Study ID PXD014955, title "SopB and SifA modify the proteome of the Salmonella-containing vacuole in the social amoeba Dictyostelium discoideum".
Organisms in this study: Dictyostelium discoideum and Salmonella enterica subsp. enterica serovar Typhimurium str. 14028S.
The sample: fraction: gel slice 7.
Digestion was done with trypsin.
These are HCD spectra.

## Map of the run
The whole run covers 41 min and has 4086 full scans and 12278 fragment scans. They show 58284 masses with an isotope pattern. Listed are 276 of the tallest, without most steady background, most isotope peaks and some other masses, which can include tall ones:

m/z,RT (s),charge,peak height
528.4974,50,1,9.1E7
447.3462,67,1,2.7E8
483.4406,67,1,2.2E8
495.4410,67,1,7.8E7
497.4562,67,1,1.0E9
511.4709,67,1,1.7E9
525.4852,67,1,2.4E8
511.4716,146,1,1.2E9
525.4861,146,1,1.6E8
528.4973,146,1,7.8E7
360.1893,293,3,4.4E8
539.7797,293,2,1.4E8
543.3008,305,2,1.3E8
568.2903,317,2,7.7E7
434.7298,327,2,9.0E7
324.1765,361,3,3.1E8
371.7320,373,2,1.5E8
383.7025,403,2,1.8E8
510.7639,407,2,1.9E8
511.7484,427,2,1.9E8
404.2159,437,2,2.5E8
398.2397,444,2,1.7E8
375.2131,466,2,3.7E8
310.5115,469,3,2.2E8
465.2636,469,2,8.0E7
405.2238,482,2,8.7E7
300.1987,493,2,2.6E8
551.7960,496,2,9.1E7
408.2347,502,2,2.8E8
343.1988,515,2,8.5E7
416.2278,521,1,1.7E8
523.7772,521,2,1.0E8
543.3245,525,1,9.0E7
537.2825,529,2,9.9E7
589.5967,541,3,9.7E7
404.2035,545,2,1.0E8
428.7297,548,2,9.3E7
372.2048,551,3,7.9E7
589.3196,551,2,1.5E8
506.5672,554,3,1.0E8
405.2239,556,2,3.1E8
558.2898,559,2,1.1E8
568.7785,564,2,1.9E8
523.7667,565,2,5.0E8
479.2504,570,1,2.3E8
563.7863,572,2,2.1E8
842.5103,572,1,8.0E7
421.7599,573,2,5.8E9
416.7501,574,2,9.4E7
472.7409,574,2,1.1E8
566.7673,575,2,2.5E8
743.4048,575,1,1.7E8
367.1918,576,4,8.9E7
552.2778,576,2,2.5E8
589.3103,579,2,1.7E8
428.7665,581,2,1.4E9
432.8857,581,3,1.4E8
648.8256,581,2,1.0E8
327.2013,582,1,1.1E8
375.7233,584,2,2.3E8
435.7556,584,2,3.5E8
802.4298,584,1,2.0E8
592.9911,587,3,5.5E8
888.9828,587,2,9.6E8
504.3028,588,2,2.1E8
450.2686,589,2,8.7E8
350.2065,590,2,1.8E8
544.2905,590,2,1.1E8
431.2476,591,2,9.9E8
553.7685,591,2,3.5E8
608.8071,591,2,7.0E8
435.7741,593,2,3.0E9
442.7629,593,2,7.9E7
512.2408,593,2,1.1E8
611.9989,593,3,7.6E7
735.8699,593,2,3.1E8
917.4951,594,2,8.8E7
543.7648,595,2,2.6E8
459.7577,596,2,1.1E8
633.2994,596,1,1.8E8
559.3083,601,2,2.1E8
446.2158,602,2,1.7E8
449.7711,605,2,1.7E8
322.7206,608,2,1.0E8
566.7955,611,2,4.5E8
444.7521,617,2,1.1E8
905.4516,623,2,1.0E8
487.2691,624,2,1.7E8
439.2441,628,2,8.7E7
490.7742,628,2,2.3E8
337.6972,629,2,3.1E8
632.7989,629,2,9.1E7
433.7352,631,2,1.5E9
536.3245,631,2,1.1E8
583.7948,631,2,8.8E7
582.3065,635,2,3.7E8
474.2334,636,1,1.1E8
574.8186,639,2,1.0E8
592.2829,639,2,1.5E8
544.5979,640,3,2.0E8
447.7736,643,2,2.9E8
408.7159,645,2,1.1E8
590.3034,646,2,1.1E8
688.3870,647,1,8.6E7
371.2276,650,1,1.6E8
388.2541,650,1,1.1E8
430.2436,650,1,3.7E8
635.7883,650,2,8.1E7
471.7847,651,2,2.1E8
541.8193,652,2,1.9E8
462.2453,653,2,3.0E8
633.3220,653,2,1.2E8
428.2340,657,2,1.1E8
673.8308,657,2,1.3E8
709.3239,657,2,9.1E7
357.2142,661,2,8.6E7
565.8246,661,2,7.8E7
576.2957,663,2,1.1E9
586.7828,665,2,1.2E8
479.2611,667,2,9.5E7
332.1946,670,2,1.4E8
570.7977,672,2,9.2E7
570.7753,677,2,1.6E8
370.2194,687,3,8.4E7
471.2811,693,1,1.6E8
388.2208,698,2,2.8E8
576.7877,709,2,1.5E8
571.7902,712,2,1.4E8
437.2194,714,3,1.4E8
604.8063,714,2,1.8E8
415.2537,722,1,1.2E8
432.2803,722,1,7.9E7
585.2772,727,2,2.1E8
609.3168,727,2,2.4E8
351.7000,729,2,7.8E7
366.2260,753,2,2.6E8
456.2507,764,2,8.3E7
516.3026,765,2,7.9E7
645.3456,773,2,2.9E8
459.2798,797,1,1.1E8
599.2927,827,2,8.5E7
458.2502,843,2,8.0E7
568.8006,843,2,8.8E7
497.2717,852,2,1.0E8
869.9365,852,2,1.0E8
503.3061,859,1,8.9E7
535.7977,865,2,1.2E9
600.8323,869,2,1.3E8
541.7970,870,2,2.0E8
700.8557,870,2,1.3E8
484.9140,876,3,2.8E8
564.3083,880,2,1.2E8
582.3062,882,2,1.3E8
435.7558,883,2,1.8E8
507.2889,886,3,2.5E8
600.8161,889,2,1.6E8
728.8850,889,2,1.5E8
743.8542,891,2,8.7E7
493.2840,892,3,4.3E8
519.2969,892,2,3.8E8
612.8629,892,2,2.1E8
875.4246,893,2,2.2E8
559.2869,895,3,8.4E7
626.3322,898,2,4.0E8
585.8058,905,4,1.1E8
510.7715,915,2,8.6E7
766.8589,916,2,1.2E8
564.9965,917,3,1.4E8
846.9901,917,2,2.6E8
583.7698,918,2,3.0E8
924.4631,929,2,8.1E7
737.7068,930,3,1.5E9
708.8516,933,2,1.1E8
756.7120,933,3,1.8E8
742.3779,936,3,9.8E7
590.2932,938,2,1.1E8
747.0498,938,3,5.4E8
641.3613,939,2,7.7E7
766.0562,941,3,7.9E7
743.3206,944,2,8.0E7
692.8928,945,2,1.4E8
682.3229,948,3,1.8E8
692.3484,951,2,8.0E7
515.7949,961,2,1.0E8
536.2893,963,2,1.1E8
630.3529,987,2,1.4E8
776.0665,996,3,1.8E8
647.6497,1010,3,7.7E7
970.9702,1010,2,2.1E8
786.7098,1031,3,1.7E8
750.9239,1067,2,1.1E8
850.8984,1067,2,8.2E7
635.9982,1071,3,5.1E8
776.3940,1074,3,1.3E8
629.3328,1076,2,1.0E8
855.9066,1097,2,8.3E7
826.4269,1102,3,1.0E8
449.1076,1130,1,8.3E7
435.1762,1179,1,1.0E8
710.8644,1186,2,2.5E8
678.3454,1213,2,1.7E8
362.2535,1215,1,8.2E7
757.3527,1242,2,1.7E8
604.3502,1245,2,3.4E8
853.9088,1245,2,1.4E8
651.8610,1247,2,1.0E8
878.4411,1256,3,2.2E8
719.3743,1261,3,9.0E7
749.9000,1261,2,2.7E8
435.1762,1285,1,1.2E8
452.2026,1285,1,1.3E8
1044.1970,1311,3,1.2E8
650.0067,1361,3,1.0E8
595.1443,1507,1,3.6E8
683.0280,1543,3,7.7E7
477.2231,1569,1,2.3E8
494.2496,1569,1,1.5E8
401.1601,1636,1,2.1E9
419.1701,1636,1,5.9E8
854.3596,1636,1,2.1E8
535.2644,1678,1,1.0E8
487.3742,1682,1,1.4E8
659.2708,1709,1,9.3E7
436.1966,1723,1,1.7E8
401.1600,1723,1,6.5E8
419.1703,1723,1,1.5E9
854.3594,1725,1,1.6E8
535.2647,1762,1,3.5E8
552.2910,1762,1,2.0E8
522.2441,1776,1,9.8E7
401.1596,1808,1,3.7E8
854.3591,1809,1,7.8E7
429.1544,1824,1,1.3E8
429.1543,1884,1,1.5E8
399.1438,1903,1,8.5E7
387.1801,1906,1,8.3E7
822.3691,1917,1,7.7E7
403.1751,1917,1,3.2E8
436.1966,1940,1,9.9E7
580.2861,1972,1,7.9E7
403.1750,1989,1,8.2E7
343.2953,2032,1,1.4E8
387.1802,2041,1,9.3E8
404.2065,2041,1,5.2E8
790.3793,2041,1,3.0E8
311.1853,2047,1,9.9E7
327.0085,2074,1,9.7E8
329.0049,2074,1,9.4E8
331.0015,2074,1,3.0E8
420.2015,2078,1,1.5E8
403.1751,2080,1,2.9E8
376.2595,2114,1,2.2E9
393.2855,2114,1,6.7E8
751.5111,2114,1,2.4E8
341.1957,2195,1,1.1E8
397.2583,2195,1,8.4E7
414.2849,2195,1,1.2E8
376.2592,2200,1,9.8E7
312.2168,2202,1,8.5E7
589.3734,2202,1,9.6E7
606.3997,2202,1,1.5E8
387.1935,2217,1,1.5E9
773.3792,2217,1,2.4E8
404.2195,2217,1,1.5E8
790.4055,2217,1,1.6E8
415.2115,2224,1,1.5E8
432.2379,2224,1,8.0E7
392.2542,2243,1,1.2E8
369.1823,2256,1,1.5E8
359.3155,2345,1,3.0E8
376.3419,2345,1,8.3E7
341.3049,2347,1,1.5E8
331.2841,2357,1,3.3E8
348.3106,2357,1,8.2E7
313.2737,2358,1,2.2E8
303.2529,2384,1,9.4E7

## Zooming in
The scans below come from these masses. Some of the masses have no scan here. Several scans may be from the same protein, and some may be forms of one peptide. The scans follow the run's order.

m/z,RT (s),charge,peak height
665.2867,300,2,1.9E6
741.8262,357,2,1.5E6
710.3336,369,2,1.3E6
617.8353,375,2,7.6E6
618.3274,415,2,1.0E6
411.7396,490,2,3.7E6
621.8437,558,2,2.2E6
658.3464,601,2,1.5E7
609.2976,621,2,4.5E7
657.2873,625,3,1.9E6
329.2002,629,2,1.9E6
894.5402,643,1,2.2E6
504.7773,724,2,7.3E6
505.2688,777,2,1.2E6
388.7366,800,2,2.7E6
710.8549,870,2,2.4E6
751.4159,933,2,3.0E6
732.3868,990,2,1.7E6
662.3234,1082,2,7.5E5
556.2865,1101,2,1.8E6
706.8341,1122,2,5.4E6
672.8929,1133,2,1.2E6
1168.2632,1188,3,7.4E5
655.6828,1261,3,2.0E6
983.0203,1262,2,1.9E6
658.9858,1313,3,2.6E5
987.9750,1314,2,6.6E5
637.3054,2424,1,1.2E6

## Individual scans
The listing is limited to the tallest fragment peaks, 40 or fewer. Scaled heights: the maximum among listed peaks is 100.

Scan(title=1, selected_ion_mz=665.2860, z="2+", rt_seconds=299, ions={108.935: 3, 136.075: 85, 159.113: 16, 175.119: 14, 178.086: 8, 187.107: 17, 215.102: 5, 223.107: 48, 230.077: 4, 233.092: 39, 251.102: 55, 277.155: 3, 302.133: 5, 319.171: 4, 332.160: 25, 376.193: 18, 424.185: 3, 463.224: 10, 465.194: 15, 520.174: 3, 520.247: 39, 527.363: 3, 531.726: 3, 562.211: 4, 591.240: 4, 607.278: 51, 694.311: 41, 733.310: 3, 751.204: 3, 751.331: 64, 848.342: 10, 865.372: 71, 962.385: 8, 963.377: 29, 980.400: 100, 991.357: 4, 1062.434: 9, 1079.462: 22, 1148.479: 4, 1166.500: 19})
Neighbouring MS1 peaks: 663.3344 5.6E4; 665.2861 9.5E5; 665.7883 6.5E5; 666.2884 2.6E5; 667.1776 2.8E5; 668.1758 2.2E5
Top candidate: YSVDNGSSGSGGSR
Confidence: 0.99
Protein: RNA-binding region RNP-1 domain-containing protein (DDB_G0285361, Q54NB4)
Annotated peaks:
136.075 → imm(Y)
159.113 → SV-CO internal
175.119 → y1
187.107 → SV internal
215.102 → VD internal
223.107 → a2
230.077 → DN internal
233.092 → b2-H2O
251.102 → b2
302.133 → SVD internal
319.171 → y3
332.160 → b3-H2O
376.193 → y4
424.185 → y10-H2O++
463.224 → y5
465.194 → b4
520.247 → y6
531.726 → y12-NH3++
562.211 → b5-NH3
607.278 → y7
694.311 → y8
751.331 → y9
848.342 → y10-NH3
865.372 → y10
962.385 → y11-H2O
963.377 → y11-NH3
980.400 → y11
1062.434 → y12-NH3
1079.462 → y12
1148.479 → y13-H2O
1166.500 → y13

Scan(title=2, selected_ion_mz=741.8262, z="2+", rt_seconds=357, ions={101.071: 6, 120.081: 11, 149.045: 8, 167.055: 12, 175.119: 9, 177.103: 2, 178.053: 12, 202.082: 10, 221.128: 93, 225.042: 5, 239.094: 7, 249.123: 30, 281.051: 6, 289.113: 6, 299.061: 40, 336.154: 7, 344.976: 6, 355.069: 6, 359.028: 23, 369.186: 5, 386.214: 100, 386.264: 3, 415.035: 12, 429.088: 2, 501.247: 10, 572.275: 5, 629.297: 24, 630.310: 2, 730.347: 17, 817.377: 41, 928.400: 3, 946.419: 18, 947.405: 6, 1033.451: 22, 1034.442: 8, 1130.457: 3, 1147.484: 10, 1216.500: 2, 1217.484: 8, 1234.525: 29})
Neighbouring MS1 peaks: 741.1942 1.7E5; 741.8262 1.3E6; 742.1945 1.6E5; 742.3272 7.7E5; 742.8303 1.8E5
Top candidate: TFSNSESTGADPNR
Confidence: 0.99
Protein: Transcription initiation factor IIB (gtf2b, Q54FD6)
Annotated peaks:
120.081 → imm(F)
175.119 → y1
202.082 → SN internal
221.128 → a2
249.123 → b2
289.113 → SNS internal
336.154 → b3
369.186 → y3-NH3
386.214 → y3
572.275 → y5
629.297 → y6
730.347 → y7
817.377 → y8
928.400 → y9-H2O
946.419 → y9
1033.451 → y10
1130.457 → y11-NH3
1147.484 → y11
1234.525 → y12

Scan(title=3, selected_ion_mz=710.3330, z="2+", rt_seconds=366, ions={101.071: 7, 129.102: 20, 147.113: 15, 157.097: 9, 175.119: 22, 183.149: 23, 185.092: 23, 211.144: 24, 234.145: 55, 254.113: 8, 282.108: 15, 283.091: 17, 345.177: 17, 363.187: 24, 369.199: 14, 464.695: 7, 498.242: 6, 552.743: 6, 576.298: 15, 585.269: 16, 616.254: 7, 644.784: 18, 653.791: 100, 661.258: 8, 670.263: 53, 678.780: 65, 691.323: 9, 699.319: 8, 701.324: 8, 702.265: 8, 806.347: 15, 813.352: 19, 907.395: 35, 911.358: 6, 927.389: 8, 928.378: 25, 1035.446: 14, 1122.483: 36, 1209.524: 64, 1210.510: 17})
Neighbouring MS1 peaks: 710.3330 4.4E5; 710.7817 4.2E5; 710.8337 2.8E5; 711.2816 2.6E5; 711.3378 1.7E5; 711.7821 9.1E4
Top candidate: LPSSQTDDNVESK
Confidence: 0.99
Protein: Protein disulfide-isomerase 2 (pdi2, Q54EN4)
Annotated peaks:
101.071 → imm(Q)
129.102 → y1-H2O
147.113 → y1
157.097 → PS-CO internal
183.149 → a2
185.092 → PS internal
211.144 → b2
234.145 → y2
345.177 → y3-H2O
363.187 → y3
552.743 → y10-H2O++
576.298 → y5
616.254 → PSSQTD internal
644.784 → y12-H2O++
653.791 → y12++
691.323 → y6
701.324 → parent-H2O++
806.347 → y7
907.395 → y8
1035.446 → y9
1122.483 → y10
1209.524 → y11

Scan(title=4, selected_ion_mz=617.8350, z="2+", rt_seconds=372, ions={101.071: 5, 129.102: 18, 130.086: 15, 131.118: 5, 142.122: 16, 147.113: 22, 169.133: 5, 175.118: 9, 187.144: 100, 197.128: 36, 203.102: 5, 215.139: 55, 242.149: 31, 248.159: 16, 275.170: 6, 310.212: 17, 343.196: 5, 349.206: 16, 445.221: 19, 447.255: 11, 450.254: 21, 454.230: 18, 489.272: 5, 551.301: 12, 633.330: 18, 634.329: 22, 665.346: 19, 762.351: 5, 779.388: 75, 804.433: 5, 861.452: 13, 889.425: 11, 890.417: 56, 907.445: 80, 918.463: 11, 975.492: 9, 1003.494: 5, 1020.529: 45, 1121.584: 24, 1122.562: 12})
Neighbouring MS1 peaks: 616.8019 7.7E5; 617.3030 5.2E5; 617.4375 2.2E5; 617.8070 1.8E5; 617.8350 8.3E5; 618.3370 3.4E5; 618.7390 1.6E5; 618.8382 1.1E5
Top candidate: ITIQNNTTTTK
Confidence: 0.99
Protein: RNA-binding region RNP-1 domain-containing protein (DDB_G0285361, Q54NB4)
Annotated peaks:
101.071 → imm(Q)
129.102 → y1-H2O
130.086 → y1-NH3
147.113 → y1
187.144 → a2
197.128 → b2-H2O
203.102 → TT internal
215.139 → b2
242.149 → IQ internal
248.159 → y2
310.212 → b3-H2O
343.196 → TIQ internal
349.206 → y3
445.221 → y8-H2O++
450.254 → y4
454.230 → y8++
551.301 → y5
665.346 → y6
762.351 → y7-NH3
779.388 → y7
889.425 → y8-H2O
890.417 → y8-NH3
907.445 → y8
1003.494 → y9-NH3
1020.529 → y9
1121.584 → y10

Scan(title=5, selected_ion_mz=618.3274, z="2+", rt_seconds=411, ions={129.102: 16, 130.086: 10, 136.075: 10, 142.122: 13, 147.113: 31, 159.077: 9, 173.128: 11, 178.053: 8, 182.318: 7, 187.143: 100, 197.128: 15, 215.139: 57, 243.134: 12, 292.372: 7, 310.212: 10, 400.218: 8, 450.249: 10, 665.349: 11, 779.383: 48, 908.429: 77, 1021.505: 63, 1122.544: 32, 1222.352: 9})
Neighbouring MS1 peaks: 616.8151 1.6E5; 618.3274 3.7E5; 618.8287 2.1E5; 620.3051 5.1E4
Against scan 4, the neutral mass is about 0.98 Da heavier. Recurring here: that scan's b2, y1, y4, y6 and y7. Moved by the same mass: scan 4's y8 to 908.429, y9 to 1021.505, y10 to 1122.544.
Top candidate: ITIQ(deam)NNTTTTK
Confidence: 0.98
Protein: RNA-binding region RNP-1 domain-containing protein (DDB_G0285361, Q54NB4)
Annotated peaks:
129.102 → y1-H2O
130.086 → y1-NH3
147.113 → y1
187.143 → a2
197.128 → b2-H2O
215.139 → b2
243.134 → IQ(deam) internal
310.212 → b3-H2O
450.249 → y4
665.349 → y6
779.383 → y7
908.429 → y8
1021.505 → y9
1122.544 → y10

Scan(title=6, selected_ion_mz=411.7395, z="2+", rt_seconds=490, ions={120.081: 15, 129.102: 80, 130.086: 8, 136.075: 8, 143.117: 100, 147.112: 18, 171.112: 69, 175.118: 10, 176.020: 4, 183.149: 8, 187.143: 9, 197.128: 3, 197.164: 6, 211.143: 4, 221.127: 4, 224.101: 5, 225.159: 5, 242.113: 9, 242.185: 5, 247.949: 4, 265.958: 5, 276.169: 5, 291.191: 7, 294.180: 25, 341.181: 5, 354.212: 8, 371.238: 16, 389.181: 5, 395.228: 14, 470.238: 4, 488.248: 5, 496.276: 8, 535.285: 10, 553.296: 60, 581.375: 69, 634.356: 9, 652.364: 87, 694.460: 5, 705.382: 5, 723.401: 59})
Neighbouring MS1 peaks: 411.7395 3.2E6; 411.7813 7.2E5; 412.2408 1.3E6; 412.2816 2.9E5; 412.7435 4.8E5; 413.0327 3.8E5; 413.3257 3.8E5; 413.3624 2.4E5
Top candidate: VAVGTTFK
Confidence: 0.99
Protein: Protein disulfide-isomerase 2 (pdi2, Q54EN4)
Annotated peaks:
120.081 → imm(F)
129.102 → y1-H2O
130.086 → y1-NH3
143.117 → a2
147.112 → y1
171.112 → b2
242.185 → a3
276.169 → y2-H2O
294.180 → y2
395.228 → y3
496.276 → y4
535.285 → y5-H2O
553.296 → y5
634.356 → y6-H2O
652.364 → y6
723.401 → y7

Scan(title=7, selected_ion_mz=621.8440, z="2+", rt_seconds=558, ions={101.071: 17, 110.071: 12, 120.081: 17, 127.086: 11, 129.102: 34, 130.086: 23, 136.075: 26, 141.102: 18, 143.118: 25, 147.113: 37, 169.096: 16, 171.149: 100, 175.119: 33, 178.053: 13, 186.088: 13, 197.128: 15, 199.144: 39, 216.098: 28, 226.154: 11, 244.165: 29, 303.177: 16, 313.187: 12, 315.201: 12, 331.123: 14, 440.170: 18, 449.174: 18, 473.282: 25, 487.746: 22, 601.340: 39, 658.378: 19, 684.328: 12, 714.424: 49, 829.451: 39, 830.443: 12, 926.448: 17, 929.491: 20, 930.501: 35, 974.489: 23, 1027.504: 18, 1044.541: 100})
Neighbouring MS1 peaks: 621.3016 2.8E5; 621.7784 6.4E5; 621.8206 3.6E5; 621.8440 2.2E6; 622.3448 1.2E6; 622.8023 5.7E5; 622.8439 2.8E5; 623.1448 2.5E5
Top candidate: VVNTDIQAVQR
Confidence: 0.99
Protein: AP-1 complex subunit gamma (ap1g1, Q8I8U2)
Annotated peaks:
101.071 → imm(Q)
171.149 → a2
175.119 → y1
199.144 → b2
216.098 → NT internal
303.177 → y2
313.187 → b3
331.123 → NTD internal
473.282 → y4
601.340 → y5
714.424 → y6
829.451 → y7
930.501 → y8
1044.541 → y9

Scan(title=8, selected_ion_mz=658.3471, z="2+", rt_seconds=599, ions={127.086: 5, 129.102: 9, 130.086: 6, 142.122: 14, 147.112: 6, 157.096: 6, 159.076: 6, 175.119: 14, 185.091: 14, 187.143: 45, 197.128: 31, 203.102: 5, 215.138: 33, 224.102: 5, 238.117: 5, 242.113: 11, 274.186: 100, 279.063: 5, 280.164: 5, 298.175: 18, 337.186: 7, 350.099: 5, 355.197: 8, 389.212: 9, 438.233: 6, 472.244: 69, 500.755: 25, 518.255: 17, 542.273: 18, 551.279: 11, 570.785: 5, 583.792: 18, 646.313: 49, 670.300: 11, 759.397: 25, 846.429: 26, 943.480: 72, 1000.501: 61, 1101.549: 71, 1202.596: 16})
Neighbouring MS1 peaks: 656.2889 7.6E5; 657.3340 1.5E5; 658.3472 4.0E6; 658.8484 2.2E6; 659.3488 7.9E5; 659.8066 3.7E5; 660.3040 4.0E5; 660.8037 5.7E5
Top candidate: ITTGPSLQEDVR
Confidence: 0.99
Protein: RNA-binding region RNP-1 domain-containing protein (DDB_G0285361, Q54NB4)
Annotated peaks:
157.096 → PS-CO internal
159.076 → TG internal
175.119 → y1
185.091 → PS internal
187.143 → a2
197.128 → b2-H2O
203.102 → TT internal
215.138 → b2
224.102 → GPS-H2O internal
242.113 → GPS internal
274.186 → y2
298.175 → b3-H2O
355.197 → b4-H2O
389.212 → y3
472.244 → y8++
500.755 → y9++
518.255 → y4
542.273 → y10-H2O++
551.279 → y10++
646.313 → y5
670.300 → PSLQED internal
759.397 → y6
846.429 → y7
943.480 → y8
1000.501 → y9
1101.549 → y10
1202.596 → y11

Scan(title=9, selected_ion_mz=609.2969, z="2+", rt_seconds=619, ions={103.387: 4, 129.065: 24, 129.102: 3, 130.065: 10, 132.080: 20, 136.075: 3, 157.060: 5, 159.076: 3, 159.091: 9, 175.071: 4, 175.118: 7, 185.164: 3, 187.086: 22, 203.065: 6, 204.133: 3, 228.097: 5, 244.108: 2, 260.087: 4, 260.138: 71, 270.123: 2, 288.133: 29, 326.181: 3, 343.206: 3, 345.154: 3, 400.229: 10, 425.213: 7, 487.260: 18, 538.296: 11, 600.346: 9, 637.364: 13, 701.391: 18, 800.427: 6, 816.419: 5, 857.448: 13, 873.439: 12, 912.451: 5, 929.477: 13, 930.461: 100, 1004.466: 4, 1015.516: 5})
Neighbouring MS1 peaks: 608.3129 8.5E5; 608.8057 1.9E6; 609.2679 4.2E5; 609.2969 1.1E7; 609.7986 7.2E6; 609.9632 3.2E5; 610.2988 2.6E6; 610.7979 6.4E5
Top candidate: SDGTGYVIYSR
Confidence: 0.90
Protein: RNA-binding region RNP-1 domain-containing protein (DDB_G0285361, Q54NB4)
Annotated peaks:
136.075 → imm(Y)
175.071 → a2
175.118 → y1
203.065 → b2
260.087 → b3
425.213 → y3
538.296 → y4
637.364 → y5
800.427 → y6
857.448 → y7
1015.516 → y9

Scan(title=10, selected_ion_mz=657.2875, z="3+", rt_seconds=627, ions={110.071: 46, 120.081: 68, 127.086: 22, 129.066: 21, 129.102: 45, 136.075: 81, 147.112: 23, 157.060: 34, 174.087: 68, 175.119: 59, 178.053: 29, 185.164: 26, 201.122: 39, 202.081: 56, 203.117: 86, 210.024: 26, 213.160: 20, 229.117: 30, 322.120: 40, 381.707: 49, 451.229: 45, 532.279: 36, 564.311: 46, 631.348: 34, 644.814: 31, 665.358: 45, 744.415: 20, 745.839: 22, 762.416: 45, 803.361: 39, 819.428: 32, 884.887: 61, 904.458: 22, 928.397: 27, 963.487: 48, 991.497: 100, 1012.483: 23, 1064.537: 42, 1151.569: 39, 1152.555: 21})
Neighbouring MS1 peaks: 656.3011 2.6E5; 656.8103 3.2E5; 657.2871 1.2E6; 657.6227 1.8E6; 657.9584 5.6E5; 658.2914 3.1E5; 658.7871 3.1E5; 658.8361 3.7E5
Top candidate: NSYDSDHSTGSGPTLFER
Confidence: 0.99
Protein: RNA-binding region RNP-1 domain-containing protein (DDB_G0285361, Q54NB4)
Annotated peaks:
110.071 → imm(H)
120.081 → imm(F)
136.075 → imm(Y)
174.087 → a2
175.119 → y1
202.081 → b2
381.707 → y6++
451.229 → y3
564.311 → y4
644.814 → y12++
665.358 → y5
744.415 → y6-H2O
745.839 → y14++
762.416 → y6
803.361 → y15++
819.428 → y7
884.887 → y16++
928.397 → y17++
963.487 → y9
1064.537 → y10
1151.569 → y11

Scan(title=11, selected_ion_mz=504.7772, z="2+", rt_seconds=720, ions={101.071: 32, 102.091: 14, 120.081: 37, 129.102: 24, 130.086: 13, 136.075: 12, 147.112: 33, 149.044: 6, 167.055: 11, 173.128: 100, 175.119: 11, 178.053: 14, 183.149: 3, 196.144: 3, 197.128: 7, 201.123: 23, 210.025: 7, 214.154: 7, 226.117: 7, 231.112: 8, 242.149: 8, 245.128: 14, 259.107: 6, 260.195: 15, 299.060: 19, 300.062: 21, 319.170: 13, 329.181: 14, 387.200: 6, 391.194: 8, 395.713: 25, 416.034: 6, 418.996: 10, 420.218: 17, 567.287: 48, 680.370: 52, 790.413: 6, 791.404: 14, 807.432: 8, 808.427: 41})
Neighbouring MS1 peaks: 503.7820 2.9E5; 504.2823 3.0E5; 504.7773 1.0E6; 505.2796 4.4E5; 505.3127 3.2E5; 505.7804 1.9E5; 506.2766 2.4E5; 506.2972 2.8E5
Top candidate: SLQLFTGSR
Confidence: 0.99
Protein: RNA-binding region RNP-1 domain-containing protein (DDB_G0285361, Q54NB4)
Annotated peaks:
101.071 → imm(Q)
120.081 → imm(F)
173.128 → a2
175.119 → y1
201.123 → b2
214.154 → LQ-CO internal
242.149 → LQ internal
319.170 → y3
329.181 → b3
395.713 → y7-H2O++
420.218 → y4
567.287 → y5
680.370 → y6
790.413 → y7-H2O
791.404 → y7-NH3
808.427 → y7

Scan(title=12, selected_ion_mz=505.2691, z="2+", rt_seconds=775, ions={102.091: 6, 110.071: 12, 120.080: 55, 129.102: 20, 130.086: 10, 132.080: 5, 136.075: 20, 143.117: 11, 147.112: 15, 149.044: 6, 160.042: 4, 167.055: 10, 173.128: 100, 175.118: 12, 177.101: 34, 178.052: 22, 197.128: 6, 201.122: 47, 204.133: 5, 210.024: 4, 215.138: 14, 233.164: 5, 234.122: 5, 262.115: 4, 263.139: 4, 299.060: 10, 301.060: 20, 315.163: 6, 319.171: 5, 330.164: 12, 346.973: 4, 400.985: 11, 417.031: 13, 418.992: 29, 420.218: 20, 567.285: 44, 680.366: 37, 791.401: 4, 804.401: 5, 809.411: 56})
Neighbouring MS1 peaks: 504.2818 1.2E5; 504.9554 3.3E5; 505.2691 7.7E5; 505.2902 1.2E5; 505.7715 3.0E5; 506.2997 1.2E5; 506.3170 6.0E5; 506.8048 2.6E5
Against scan 11, the neutral mass is about 0.98 Da heavier. Recurring here: that scan's b2, y1, y3, y4, y5 and y6. Shifted by that mass: scan 11's b3 to 330.164, y7 to 809.411.
Top candidate: SLQ(deam)LFTGSR
Confidence: 0.99
Protein: RNA-binding region RNP-1 domain-containing protein (DDB_G0285361, Q54NB4)
Annotated peaks:
120.080 → imm(F)
173.128 → a2
175.118 → y1
201.122 → b2
319.171 → y3
330.164 → b3
420.218 → y4
567.285 → y5
680.366 → y6
791.401 → y7-H2O
809.411 → y7

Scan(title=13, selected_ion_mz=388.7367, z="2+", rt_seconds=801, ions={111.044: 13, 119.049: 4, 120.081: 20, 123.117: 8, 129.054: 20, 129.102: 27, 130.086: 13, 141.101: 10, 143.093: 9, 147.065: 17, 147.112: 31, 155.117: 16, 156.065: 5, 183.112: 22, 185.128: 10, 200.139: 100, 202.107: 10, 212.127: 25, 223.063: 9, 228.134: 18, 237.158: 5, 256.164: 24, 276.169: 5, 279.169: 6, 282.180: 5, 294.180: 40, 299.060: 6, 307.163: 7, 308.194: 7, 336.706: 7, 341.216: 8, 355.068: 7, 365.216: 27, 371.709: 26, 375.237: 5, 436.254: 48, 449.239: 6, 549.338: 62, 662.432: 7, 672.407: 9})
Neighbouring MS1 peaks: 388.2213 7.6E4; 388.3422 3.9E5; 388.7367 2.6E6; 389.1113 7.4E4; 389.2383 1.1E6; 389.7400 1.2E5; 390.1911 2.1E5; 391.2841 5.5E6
Top candidate: NLLAAFK
Confidence: 0.95
Protein: Transcription initiation factor IIB (gtf2b, Q54FD6)
Annotated peaks:
120.081 → imm(F)
129.102 → y1-H2O
130.086 → y1-NH3
147.112 → y1
185.128 → LA internal
200.139 → a2
228.134 → b2
256.164 → LAA internal
276.169 → y2-H2O
294.180 → y2
341.216 → b3
365.216 → y3
436.254 → y4
549.338 → y5

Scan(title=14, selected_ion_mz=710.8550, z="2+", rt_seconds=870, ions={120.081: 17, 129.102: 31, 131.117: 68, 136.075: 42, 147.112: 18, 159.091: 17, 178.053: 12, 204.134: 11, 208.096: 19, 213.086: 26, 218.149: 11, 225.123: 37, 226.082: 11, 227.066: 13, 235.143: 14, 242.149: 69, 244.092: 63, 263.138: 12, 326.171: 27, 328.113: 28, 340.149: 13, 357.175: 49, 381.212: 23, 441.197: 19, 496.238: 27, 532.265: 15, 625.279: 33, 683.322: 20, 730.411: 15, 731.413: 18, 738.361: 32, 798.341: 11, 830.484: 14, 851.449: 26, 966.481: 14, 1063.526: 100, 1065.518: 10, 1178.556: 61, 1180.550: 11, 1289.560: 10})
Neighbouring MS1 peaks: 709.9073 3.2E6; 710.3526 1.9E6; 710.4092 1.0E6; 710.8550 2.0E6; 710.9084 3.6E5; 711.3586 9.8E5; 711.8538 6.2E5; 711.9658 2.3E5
Top candidate: IQDPDIIEDYAK with an M+1 precursor
Confidence: 0.99
Protein: Transcription initiation factor IIB (gtf2b, Q54FD6)
Annotated peaks:
129.102 → y1-H2O
136.075 → imm(Y)
147.112 → y1
213.086 → DP internal
218.149 → y2
225.123 → b2-NH3
242.149 → b2
244.092 → QD internal
326.171 → PDI internal
328.113 → DPD internal
340.149 → b3-NH3
357.175 → b3
381.212 → y3
441.197 → DPDI internal
496.238 → y4
532.265 → y9++
625.279 → y5
683.322 → PDIIED internal
738.361 → y6
851.449 → y7
966.481 → y8
1063.526 → y9
1178.556 → y10

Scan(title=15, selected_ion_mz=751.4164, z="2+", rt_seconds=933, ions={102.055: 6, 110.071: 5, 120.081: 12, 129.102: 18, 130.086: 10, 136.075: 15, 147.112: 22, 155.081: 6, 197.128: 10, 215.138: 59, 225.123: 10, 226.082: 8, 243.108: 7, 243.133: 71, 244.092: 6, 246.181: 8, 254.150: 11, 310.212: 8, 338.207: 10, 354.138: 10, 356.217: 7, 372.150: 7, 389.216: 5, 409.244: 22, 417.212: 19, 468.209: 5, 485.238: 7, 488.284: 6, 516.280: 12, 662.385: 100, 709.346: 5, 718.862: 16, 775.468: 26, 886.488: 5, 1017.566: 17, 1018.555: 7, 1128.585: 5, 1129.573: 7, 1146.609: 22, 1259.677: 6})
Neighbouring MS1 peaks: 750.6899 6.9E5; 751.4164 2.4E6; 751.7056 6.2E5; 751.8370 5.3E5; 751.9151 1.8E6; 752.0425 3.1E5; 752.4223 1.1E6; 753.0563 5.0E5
Top candidate: ELIENQLPGVYVK
Confidence: 0.99
Protein: Palmitoyl-protein thioesterase 1 (ppt1, Q54N35)
Annotated peaks:
102.055 → a1
129.102 → y1-H2O
130.086 → y1-NH3
136.075 → imm(Y)
147.112 → y1
155.081 → PG internal
215.138 → a2
225.123 → b2-H2O
226.082 → EN-H2O internal
243.108 → NQ internal
243.133 → b2
244.092 → EN internal
246.181 → y2
254.150 → PGV internal
338.207 → b3-H2O
354.138 → ENQ-H2O internal
356.217 → b3
372.150 → ENQ internal
409.244 → y3
417.212 → PGVY internal
516.280 → PGVYV internal
662.385 → y6
709.346 → b6-H2O
775.468 → y7
1017.566 → y9
1129.573 → y10-NH3
1146.609 → y10

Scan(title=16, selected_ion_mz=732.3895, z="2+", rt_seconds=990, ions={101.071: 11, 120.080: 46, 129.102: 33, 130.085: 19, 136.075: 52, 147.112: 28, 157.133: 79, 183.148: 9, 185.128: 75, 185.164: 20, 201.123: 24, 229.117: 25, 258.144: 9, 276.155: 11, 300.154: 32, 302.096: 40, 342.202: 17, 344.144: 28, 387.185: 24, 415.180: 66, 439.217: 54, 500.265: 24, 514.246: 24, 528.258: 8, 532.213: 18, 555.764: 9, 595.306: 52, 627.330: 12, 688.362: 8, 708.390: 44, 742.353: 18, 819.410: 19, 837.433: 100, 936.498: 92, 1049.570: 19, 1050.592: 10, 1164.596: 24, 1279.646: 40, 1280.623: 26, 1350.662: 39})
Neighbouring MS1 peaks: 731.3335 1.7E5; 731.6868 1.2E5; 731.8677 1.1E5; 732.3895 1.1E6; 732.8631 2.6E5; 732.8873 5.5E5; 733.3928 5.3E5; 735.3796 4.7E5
Top candidate: IADDLVELGVYEK
Confidence: 0.90
Protein: Palmitoyl-protein thioesterase 1 (ppt1, Q54N35)
Annotated peaks:
129.102 → y1-H2O
130.085 → y1-NH3
136.075 → imm(Y)
147.112 → y1
157.133 → a2
185.128 → b2
201.123 → DL-CO internal
229.117 → DL internal
258.144 → y2-H2O
276.155 → y2
300.154 → b3
302.096 → ADD internal
342.202 → LVE internal
344.144 → DDL internal
387.185 → a4
415.180 → b4
439.217 → y3
500.265 → a5
528.258 → b5
595.306 → y5
627.330 → b6
708.390 → y6
837.433 → y7
936.498 → y8
1049.570 → y9
1164.596 → y10
1279.646 → y11
1350.662 → y12

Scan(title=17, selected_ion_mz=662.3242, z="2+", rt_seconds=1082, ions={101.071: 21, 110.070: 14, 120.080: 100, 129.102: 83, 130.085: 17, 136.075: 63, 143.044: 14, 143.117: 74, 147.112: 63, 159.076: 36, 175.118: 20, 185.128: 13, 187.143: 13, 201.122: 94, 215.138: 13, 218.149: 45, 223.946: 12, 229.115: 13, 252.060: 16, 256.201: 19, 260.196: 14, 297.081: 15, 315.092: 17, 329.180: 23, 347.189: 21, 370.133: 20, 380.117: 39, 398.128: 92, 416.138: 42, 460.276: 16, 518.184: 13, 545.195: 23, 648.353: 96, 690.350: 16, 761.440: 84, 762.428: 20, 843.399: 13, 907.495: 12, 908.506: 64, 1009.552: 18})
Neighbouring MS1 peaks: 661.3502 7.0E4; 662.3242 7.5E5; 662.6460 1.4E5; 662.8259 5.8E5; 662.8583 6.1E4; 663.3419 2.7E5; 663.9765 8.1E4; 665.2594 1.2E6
Top candidate: (fo)-DGNTFISTIEAK
Confidence: 0.85
Protein: Gamma-glutamyl hydrolase A (gghA, Q54LN4)
Annotated peaks:
120.080 → imm(F)
129.102 → y1-H2O
130.085 → y1-NH3
147.112 → y1
187.143 → TI-CO internal
201.122 → y2-NH3
215.138 → TI internal
218.149 → y2
297.081 → b3-H2O
315.092 → b3
329.180 → y3-H2O
347.189 → y3
398.128 → b4-H2O
416.138 → b4
460.276 → y4
545.195 → b5-H2O
648.353 → y6
761.440 → y7
908.506 → y8
1009.552 → y9

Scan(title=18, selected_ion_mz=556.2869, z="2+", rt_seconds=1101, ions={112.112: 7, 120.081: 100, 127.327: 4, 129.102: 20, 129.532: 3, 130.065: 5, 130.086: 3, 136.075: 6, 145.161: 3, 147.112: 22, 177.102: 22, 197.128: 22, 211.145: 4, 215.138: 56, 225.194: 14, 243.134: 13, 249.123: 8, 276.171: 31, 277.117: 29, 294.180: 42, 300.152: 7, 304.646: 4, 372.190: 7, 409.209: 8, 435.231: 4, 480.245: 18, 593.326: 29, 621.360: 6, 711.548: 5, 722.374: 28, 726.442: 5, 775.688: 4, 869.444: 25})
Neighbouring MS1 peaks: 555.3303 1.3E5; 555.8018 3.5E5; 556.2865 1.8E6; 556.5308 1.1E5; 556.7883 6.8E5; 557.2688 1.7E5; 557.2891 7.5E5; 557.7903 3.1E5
Top candidate: ELFELADFK
Confidence: 0.99
Protein: O-methyltransferase 9 (omt9, Q54GZ0)
Annotated peaks:
120.081 → imm(F)
129.102 → y1-H2O
130.086 → y1-NH3
147.112 → y1
215.138 → a2
243.134 → b2
249.123 → FE-CO internal
276.171 → y2-H2O
277.117 → FE internal
294.180 → y2
372.190 → b3-H2O
409.209 → y3
435.231 → y7++
480.245 → y4
593.326 → y5
722.374 → y6
869.444 → y7

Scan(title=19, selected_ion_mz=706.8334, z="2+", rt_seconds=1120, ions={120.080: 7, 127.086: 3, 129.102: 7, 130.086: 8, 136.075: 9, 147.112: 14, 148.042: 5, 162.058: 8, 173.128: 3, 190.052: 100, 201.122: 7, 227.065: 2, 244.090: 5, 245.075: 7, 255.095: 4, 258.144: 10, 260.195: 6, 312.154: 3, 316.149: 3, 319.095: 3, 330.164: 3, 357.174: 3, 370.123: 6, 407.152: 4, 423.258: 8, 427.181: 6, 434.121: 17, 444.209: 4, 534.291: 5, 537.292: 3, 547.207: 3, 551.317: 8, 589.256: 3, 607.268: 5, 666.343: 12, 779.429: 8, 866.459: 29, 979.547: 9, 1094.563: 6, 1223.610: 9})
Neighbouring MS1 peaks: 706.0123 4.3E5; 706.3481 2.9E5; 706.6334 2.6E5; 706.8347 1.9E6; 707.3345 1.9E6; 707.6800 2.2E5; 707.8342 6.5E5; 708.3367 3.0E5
Top candidate: (ac)-M(ox)EDISLDQYIK
Confidence: 0.99
Protein: RNA-binding region RNP-1 domain-containing protein (DDB_G0285361, Q54NB4)
Annotated peaks:
129.102 → y1-H2O
130.086 → y1-NH3
136.075 → imm(Y)
147.112 → y1
162.058 → a1
173.128 → IS-CO internal
190.052 → b1
201.122 → IS internal
227.065 → ED-H2O internal
244.090 → DQ internal
245.075 → ED internal
255.095 → b2-CH4SO
260.195 → y2
316.149 → DIS internal
319.095 → b2
357.174 → LDQ internal
370.123 → b3-CH4SO
407.152 → DQY internal
423.258 → y3
434.121 → b3
444.209 → SLDQ internal
534.291 → y4-NH3
547.207 → b4
551.317 → y4
666.343 → y5
779.429 → y6
866.459 → y7
979.547 → y8
1094.563 → y9
1223.610 → y10

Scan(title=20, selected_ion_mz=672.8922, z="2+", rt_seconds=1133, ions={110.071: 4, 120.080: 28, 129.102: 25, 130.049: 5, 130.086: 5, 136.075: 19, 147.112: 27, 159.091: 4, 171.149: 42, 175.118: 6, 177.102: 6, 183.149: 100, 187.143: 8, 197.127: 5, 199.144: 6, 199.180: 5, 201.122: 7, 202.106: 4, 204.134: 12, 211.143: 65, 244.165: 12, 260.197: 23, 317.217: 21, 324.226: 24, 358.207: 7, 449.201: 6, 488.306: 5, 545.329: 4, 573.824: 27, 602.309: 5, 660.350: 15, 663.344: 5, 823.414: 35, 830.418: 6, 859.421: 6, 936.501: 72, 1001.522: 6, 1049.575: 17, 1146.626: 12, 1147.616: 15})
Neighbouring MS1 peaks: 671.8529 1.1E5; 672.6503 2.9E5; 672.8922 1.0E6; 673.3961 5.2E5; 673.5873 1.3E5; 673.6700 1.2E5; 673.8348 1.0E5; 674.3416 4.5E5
Top candidate: VVPILYD(cam)IDIK
Confidence: 0.45
Runners-up: VVPILYDID(cam)IK, 0.30
Protein: Gamma-glutamyl hydrolase A (gghA, Q54LN4), if the peptide is right
Annotated peaks under the best match:
129.102 → y1-H2O
130.086 → y1-NH3
136.075 → imm(Y)
147.112 → y1
171.149 → a2
183.149 → PI-CO internal
197.127 → VP internal
199.144 → b2
211.143 → PI internal
260.197 → y2
324.226 → PIL internal
449.201 → LYD(cam) internal
488.306 → y4
573.824 → y9++
660.350 → y5
823.414 → y6
936.501 → y7
1049.575 → y8
1146.626 → y9

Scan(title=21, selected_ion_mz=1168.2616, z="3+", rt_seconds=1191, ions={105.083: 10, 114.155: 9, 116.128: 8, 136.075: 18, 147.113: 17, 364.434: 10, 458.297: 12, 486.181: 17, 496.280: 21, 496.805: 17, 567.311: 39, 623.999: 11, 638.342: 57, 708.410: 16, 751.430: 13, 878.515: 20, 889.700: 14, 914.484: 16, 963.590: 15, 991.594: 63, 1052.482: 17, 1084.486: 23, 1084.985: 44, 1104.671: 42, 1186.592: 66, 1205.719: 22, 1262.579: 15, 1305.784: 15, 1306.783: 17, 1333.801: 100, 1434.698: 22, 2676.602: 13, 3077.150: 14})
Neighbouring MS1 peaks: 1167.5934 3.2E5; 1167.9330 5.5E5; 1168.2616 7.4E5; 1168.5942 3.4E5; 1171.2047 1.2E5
Top candidate: INNRPIIGILTQPTDGDM(ox)TTFGSQYIAASYVK with an M+2 precursor
Confidence: 0.90
Protein: Gamma-glutamyl hydrolase A (gghA, Q54LN4)
Annotated peaks:
136.075 → imm(Y)
147.113 → y1
486.181 → PTDGD internal
496.280 → y4
567.311 → y5
638.342 → y6
708.410 → b6
751.430 → y7
878.515 → b8
914.484 → y8
991.594 → b9
1052.482 → y20-CH4SO++
1084.486 → y20++
1084.985 → y20++ isotope
1104.671 → b10
1186.592 → y11
1205.719 → b11
1305.784 → a12
1306.783 → a12 isotope
1333.801 → b12
1434.698 → y13

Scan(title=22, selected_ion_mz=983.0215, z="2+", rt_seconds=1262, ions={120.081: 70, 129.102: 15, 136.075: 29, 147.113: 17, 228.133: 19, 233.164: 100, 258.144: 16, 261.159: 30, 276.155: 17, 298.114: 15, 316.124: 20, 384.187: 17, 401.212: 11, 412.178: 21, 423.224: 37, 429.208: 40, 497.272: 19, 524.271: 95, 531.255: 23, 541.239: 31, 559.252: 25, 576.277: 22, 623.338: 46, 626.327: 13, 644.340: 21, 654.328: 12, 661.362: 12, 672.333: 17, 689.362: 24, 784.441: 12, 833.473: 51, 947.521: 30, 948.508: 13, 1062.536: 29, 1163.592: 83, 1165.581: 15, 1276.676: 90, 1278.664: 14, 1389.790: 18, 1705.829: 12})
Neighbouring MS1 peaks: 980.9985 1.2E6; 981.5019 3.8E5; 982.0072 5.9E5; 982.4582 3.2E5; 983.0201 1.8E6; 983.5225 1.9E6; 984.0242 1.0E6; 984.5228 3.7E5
Top candidate: FIGGSNILTDNPIVTFEK
Confidence: 0.99
Protein: Uncharacterized protein (DDB_G0278569, Q54XV0)
Annotated peaks:
120.081 → imm(F)
129.102 → y1-H2O
147.113 → y1
228.133 → NI internal
233.164 → a2
258.144 → y2-H2O
261.159 → b2
276.155 → y2
316.124 → GGSN internal
423.224 → y3
524.271 → y4
559.252 → b6-NH3
576.277 → b6
623.338 → y5
661.362 → a7
672.333 → b7-NH3
689.362 → b7
784.441 → b8-H2O
833.473 → y7
947.521 → y8
1062.536 → y9
1163.592 → y10
1276.676 → y11

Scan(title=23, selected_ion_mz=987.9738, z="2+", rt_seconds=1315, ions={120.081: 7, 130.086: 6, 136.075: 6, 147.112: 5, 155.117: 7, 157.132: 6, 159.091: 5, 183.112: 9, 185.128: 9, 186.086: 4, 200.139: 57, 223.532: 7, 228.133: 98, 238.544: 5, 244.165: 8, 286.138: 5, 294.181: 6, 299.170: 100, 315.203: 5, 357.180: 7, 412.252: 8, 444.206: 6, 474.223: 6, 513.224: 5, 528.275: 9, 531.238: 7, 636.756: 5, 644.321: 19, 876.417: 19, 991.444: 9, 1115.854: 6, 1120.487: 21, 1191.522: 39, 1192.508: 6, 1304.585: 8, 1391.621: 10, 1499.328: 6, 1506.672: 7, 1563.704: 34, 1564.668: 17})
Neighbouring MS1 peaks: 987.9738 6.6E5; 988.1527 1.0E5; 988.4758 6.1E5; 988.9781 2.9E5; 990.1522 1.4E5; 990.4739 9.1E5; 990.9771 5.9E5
Top candidate: NIAIGDSIAEDSFNSFFK
Confidence: 0.99
Protein: Palmitoyl-protein thioesterase 1 (ppt1, Q54N35)
Annotated peaks:
120.081 → imm(F)
130.086 → y1-NH3
147.112 → y1
157.132 → IA-CO internal
185.128 → IA internal
200.139 → a2
228.133 → b2
286.138 → IGD internal
294.181 → y2
299.170 → b3
412.252 → b4
528.275 → y4
876.417 → y7
991.444 → y8
1120.487 → y9
1191.522 → y10
1304.585 → y11
1391.621 → y12
1506.672 → y13
1563.704 → y14

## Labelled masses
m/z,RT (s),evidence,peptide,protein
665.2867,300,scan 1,YSVDNGSSGSGGSR,RNA-binding region RNP-1 domain-containing protein (Q54NB4)
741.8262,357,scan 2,TFSNSESTGADPNR,gtf2b
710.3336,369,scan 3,LPSSQTDDNVESK,pdi2
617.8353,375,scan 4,ITIQNNTTTTK,RNA-binding region RNP-1 domain-containing protein (Q54NB4)
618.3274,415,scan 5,ITIQ(deam)NNTTTTK,RNA-binding region RNP-1 domain-containing protein (Q54NB4)
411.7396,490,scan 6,VAVGTTFK,pdi2
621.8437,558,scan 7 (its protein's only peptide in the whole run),VVNTDIQAVQR,ap1g1 (rests on one peptide)
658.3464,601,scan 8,ITTGPSLQEDVR,RNA-binding region RNP-1 domain-containing protein (Q54NB4)
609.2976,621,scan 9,SDGTGYVIYSR,RNA-binding region RNP-1 domain-containing protein (Q54NB4)
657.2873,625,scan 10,NSYDSDHSTGSGPTLFER,RNA-binding region RNP-1 domain-containing protein (Q54NB4)
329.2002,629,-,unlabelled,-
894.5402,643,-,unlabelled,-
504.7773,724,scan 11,SLQLFTGSR,RNA-binding region RNP-1 domain-containing protein (Q54NB4)
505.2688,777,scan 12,SLQ(deam)LFTGSR,RNA-binding region RNP-1 domain-containing protein (Q54NB4)
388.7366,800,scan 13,NLLAAFK,gtf2b
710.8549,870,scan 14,IQDPDIIEDYAK with an M+1 precursor,gtf2b
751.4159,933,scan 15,ELIENQLPGVYVK,ppt1
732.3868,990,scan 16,IADDLVELGVYEK,ppt1
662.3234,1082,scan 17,(fo)-DGNTFISTIEAK,gghA
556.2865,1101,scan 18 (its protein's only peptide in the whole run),ELFELADFK,omt9 (rests on one peptide)
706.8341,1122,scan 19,(ac)-M(ox)EDISLDQYIK,RNA-binding region RNP-1 domain-containing protein (Q54NB4)
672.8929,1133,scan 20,VVPILYD(cam)IDIK (only a guess),"gghA, if the peptide is right"
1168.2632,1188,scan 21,INNRPIIGILTQPTDGDM(ox)TTFGSQYIAASYVK with an M+2 precursor,gghA
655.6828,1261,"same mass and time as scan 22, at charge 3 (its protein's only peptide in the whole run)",FIGGSNILTDNPIVTFEK,Uncharacterized protein (Q54XV0) (rests on one peptide)
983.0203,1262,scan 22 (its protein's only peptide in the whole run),FIGGSNILTDNPIVTFEK,Uncharacterized protein (Q54XV0) (rests on one peptide)
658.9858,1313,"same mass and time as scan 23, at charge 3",NIAIGDSIAEDSFNSFFK,ppt1
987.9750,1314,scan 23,NIAIGDSIAEDSFNSFFK,ppt1
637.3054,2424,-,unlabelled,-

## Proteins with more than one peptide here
- Scans 1, 4, 5, 8, 9, 10, 11, 12 and 19: 7 peptides of RNA-binding region RNP-1 domain-containing protein (DDB_G0285361, Q54NB4). These scans cover residues 1-11, 113-123, 183-196, 202-219, 234-242, 280-290 and 313-324 of its 327 residues.
- Scans 2, 13 and 14: 3 peptides of Transcription initiation factor IIB (gtf2b, Q54FD6). These scans cover residues 28-39, 64-77 and 120-126 of its 325 residues.
- Scans 3 and 6: 2 peptides of Protein disulfide-isomerase 2 (pdi2, Q54EN4). These scans cover residues 380-387 and 491-503 of its 513 residues.
- Scans 15, 16 and 23: 3 peptides of Palmitoyl-protein thioesterase 1 (ppt1, Q54N35). These scans cover residues 48-78 and 154-166 of its 303 residues.
- Scans 17 and 21: 2 peptides of Gamma-glutamyl hydrolase A (gghA, Q54LN4). These scans cover residues 26-57 and 221-232 of its 317 residues. Scan 20 may belong here too.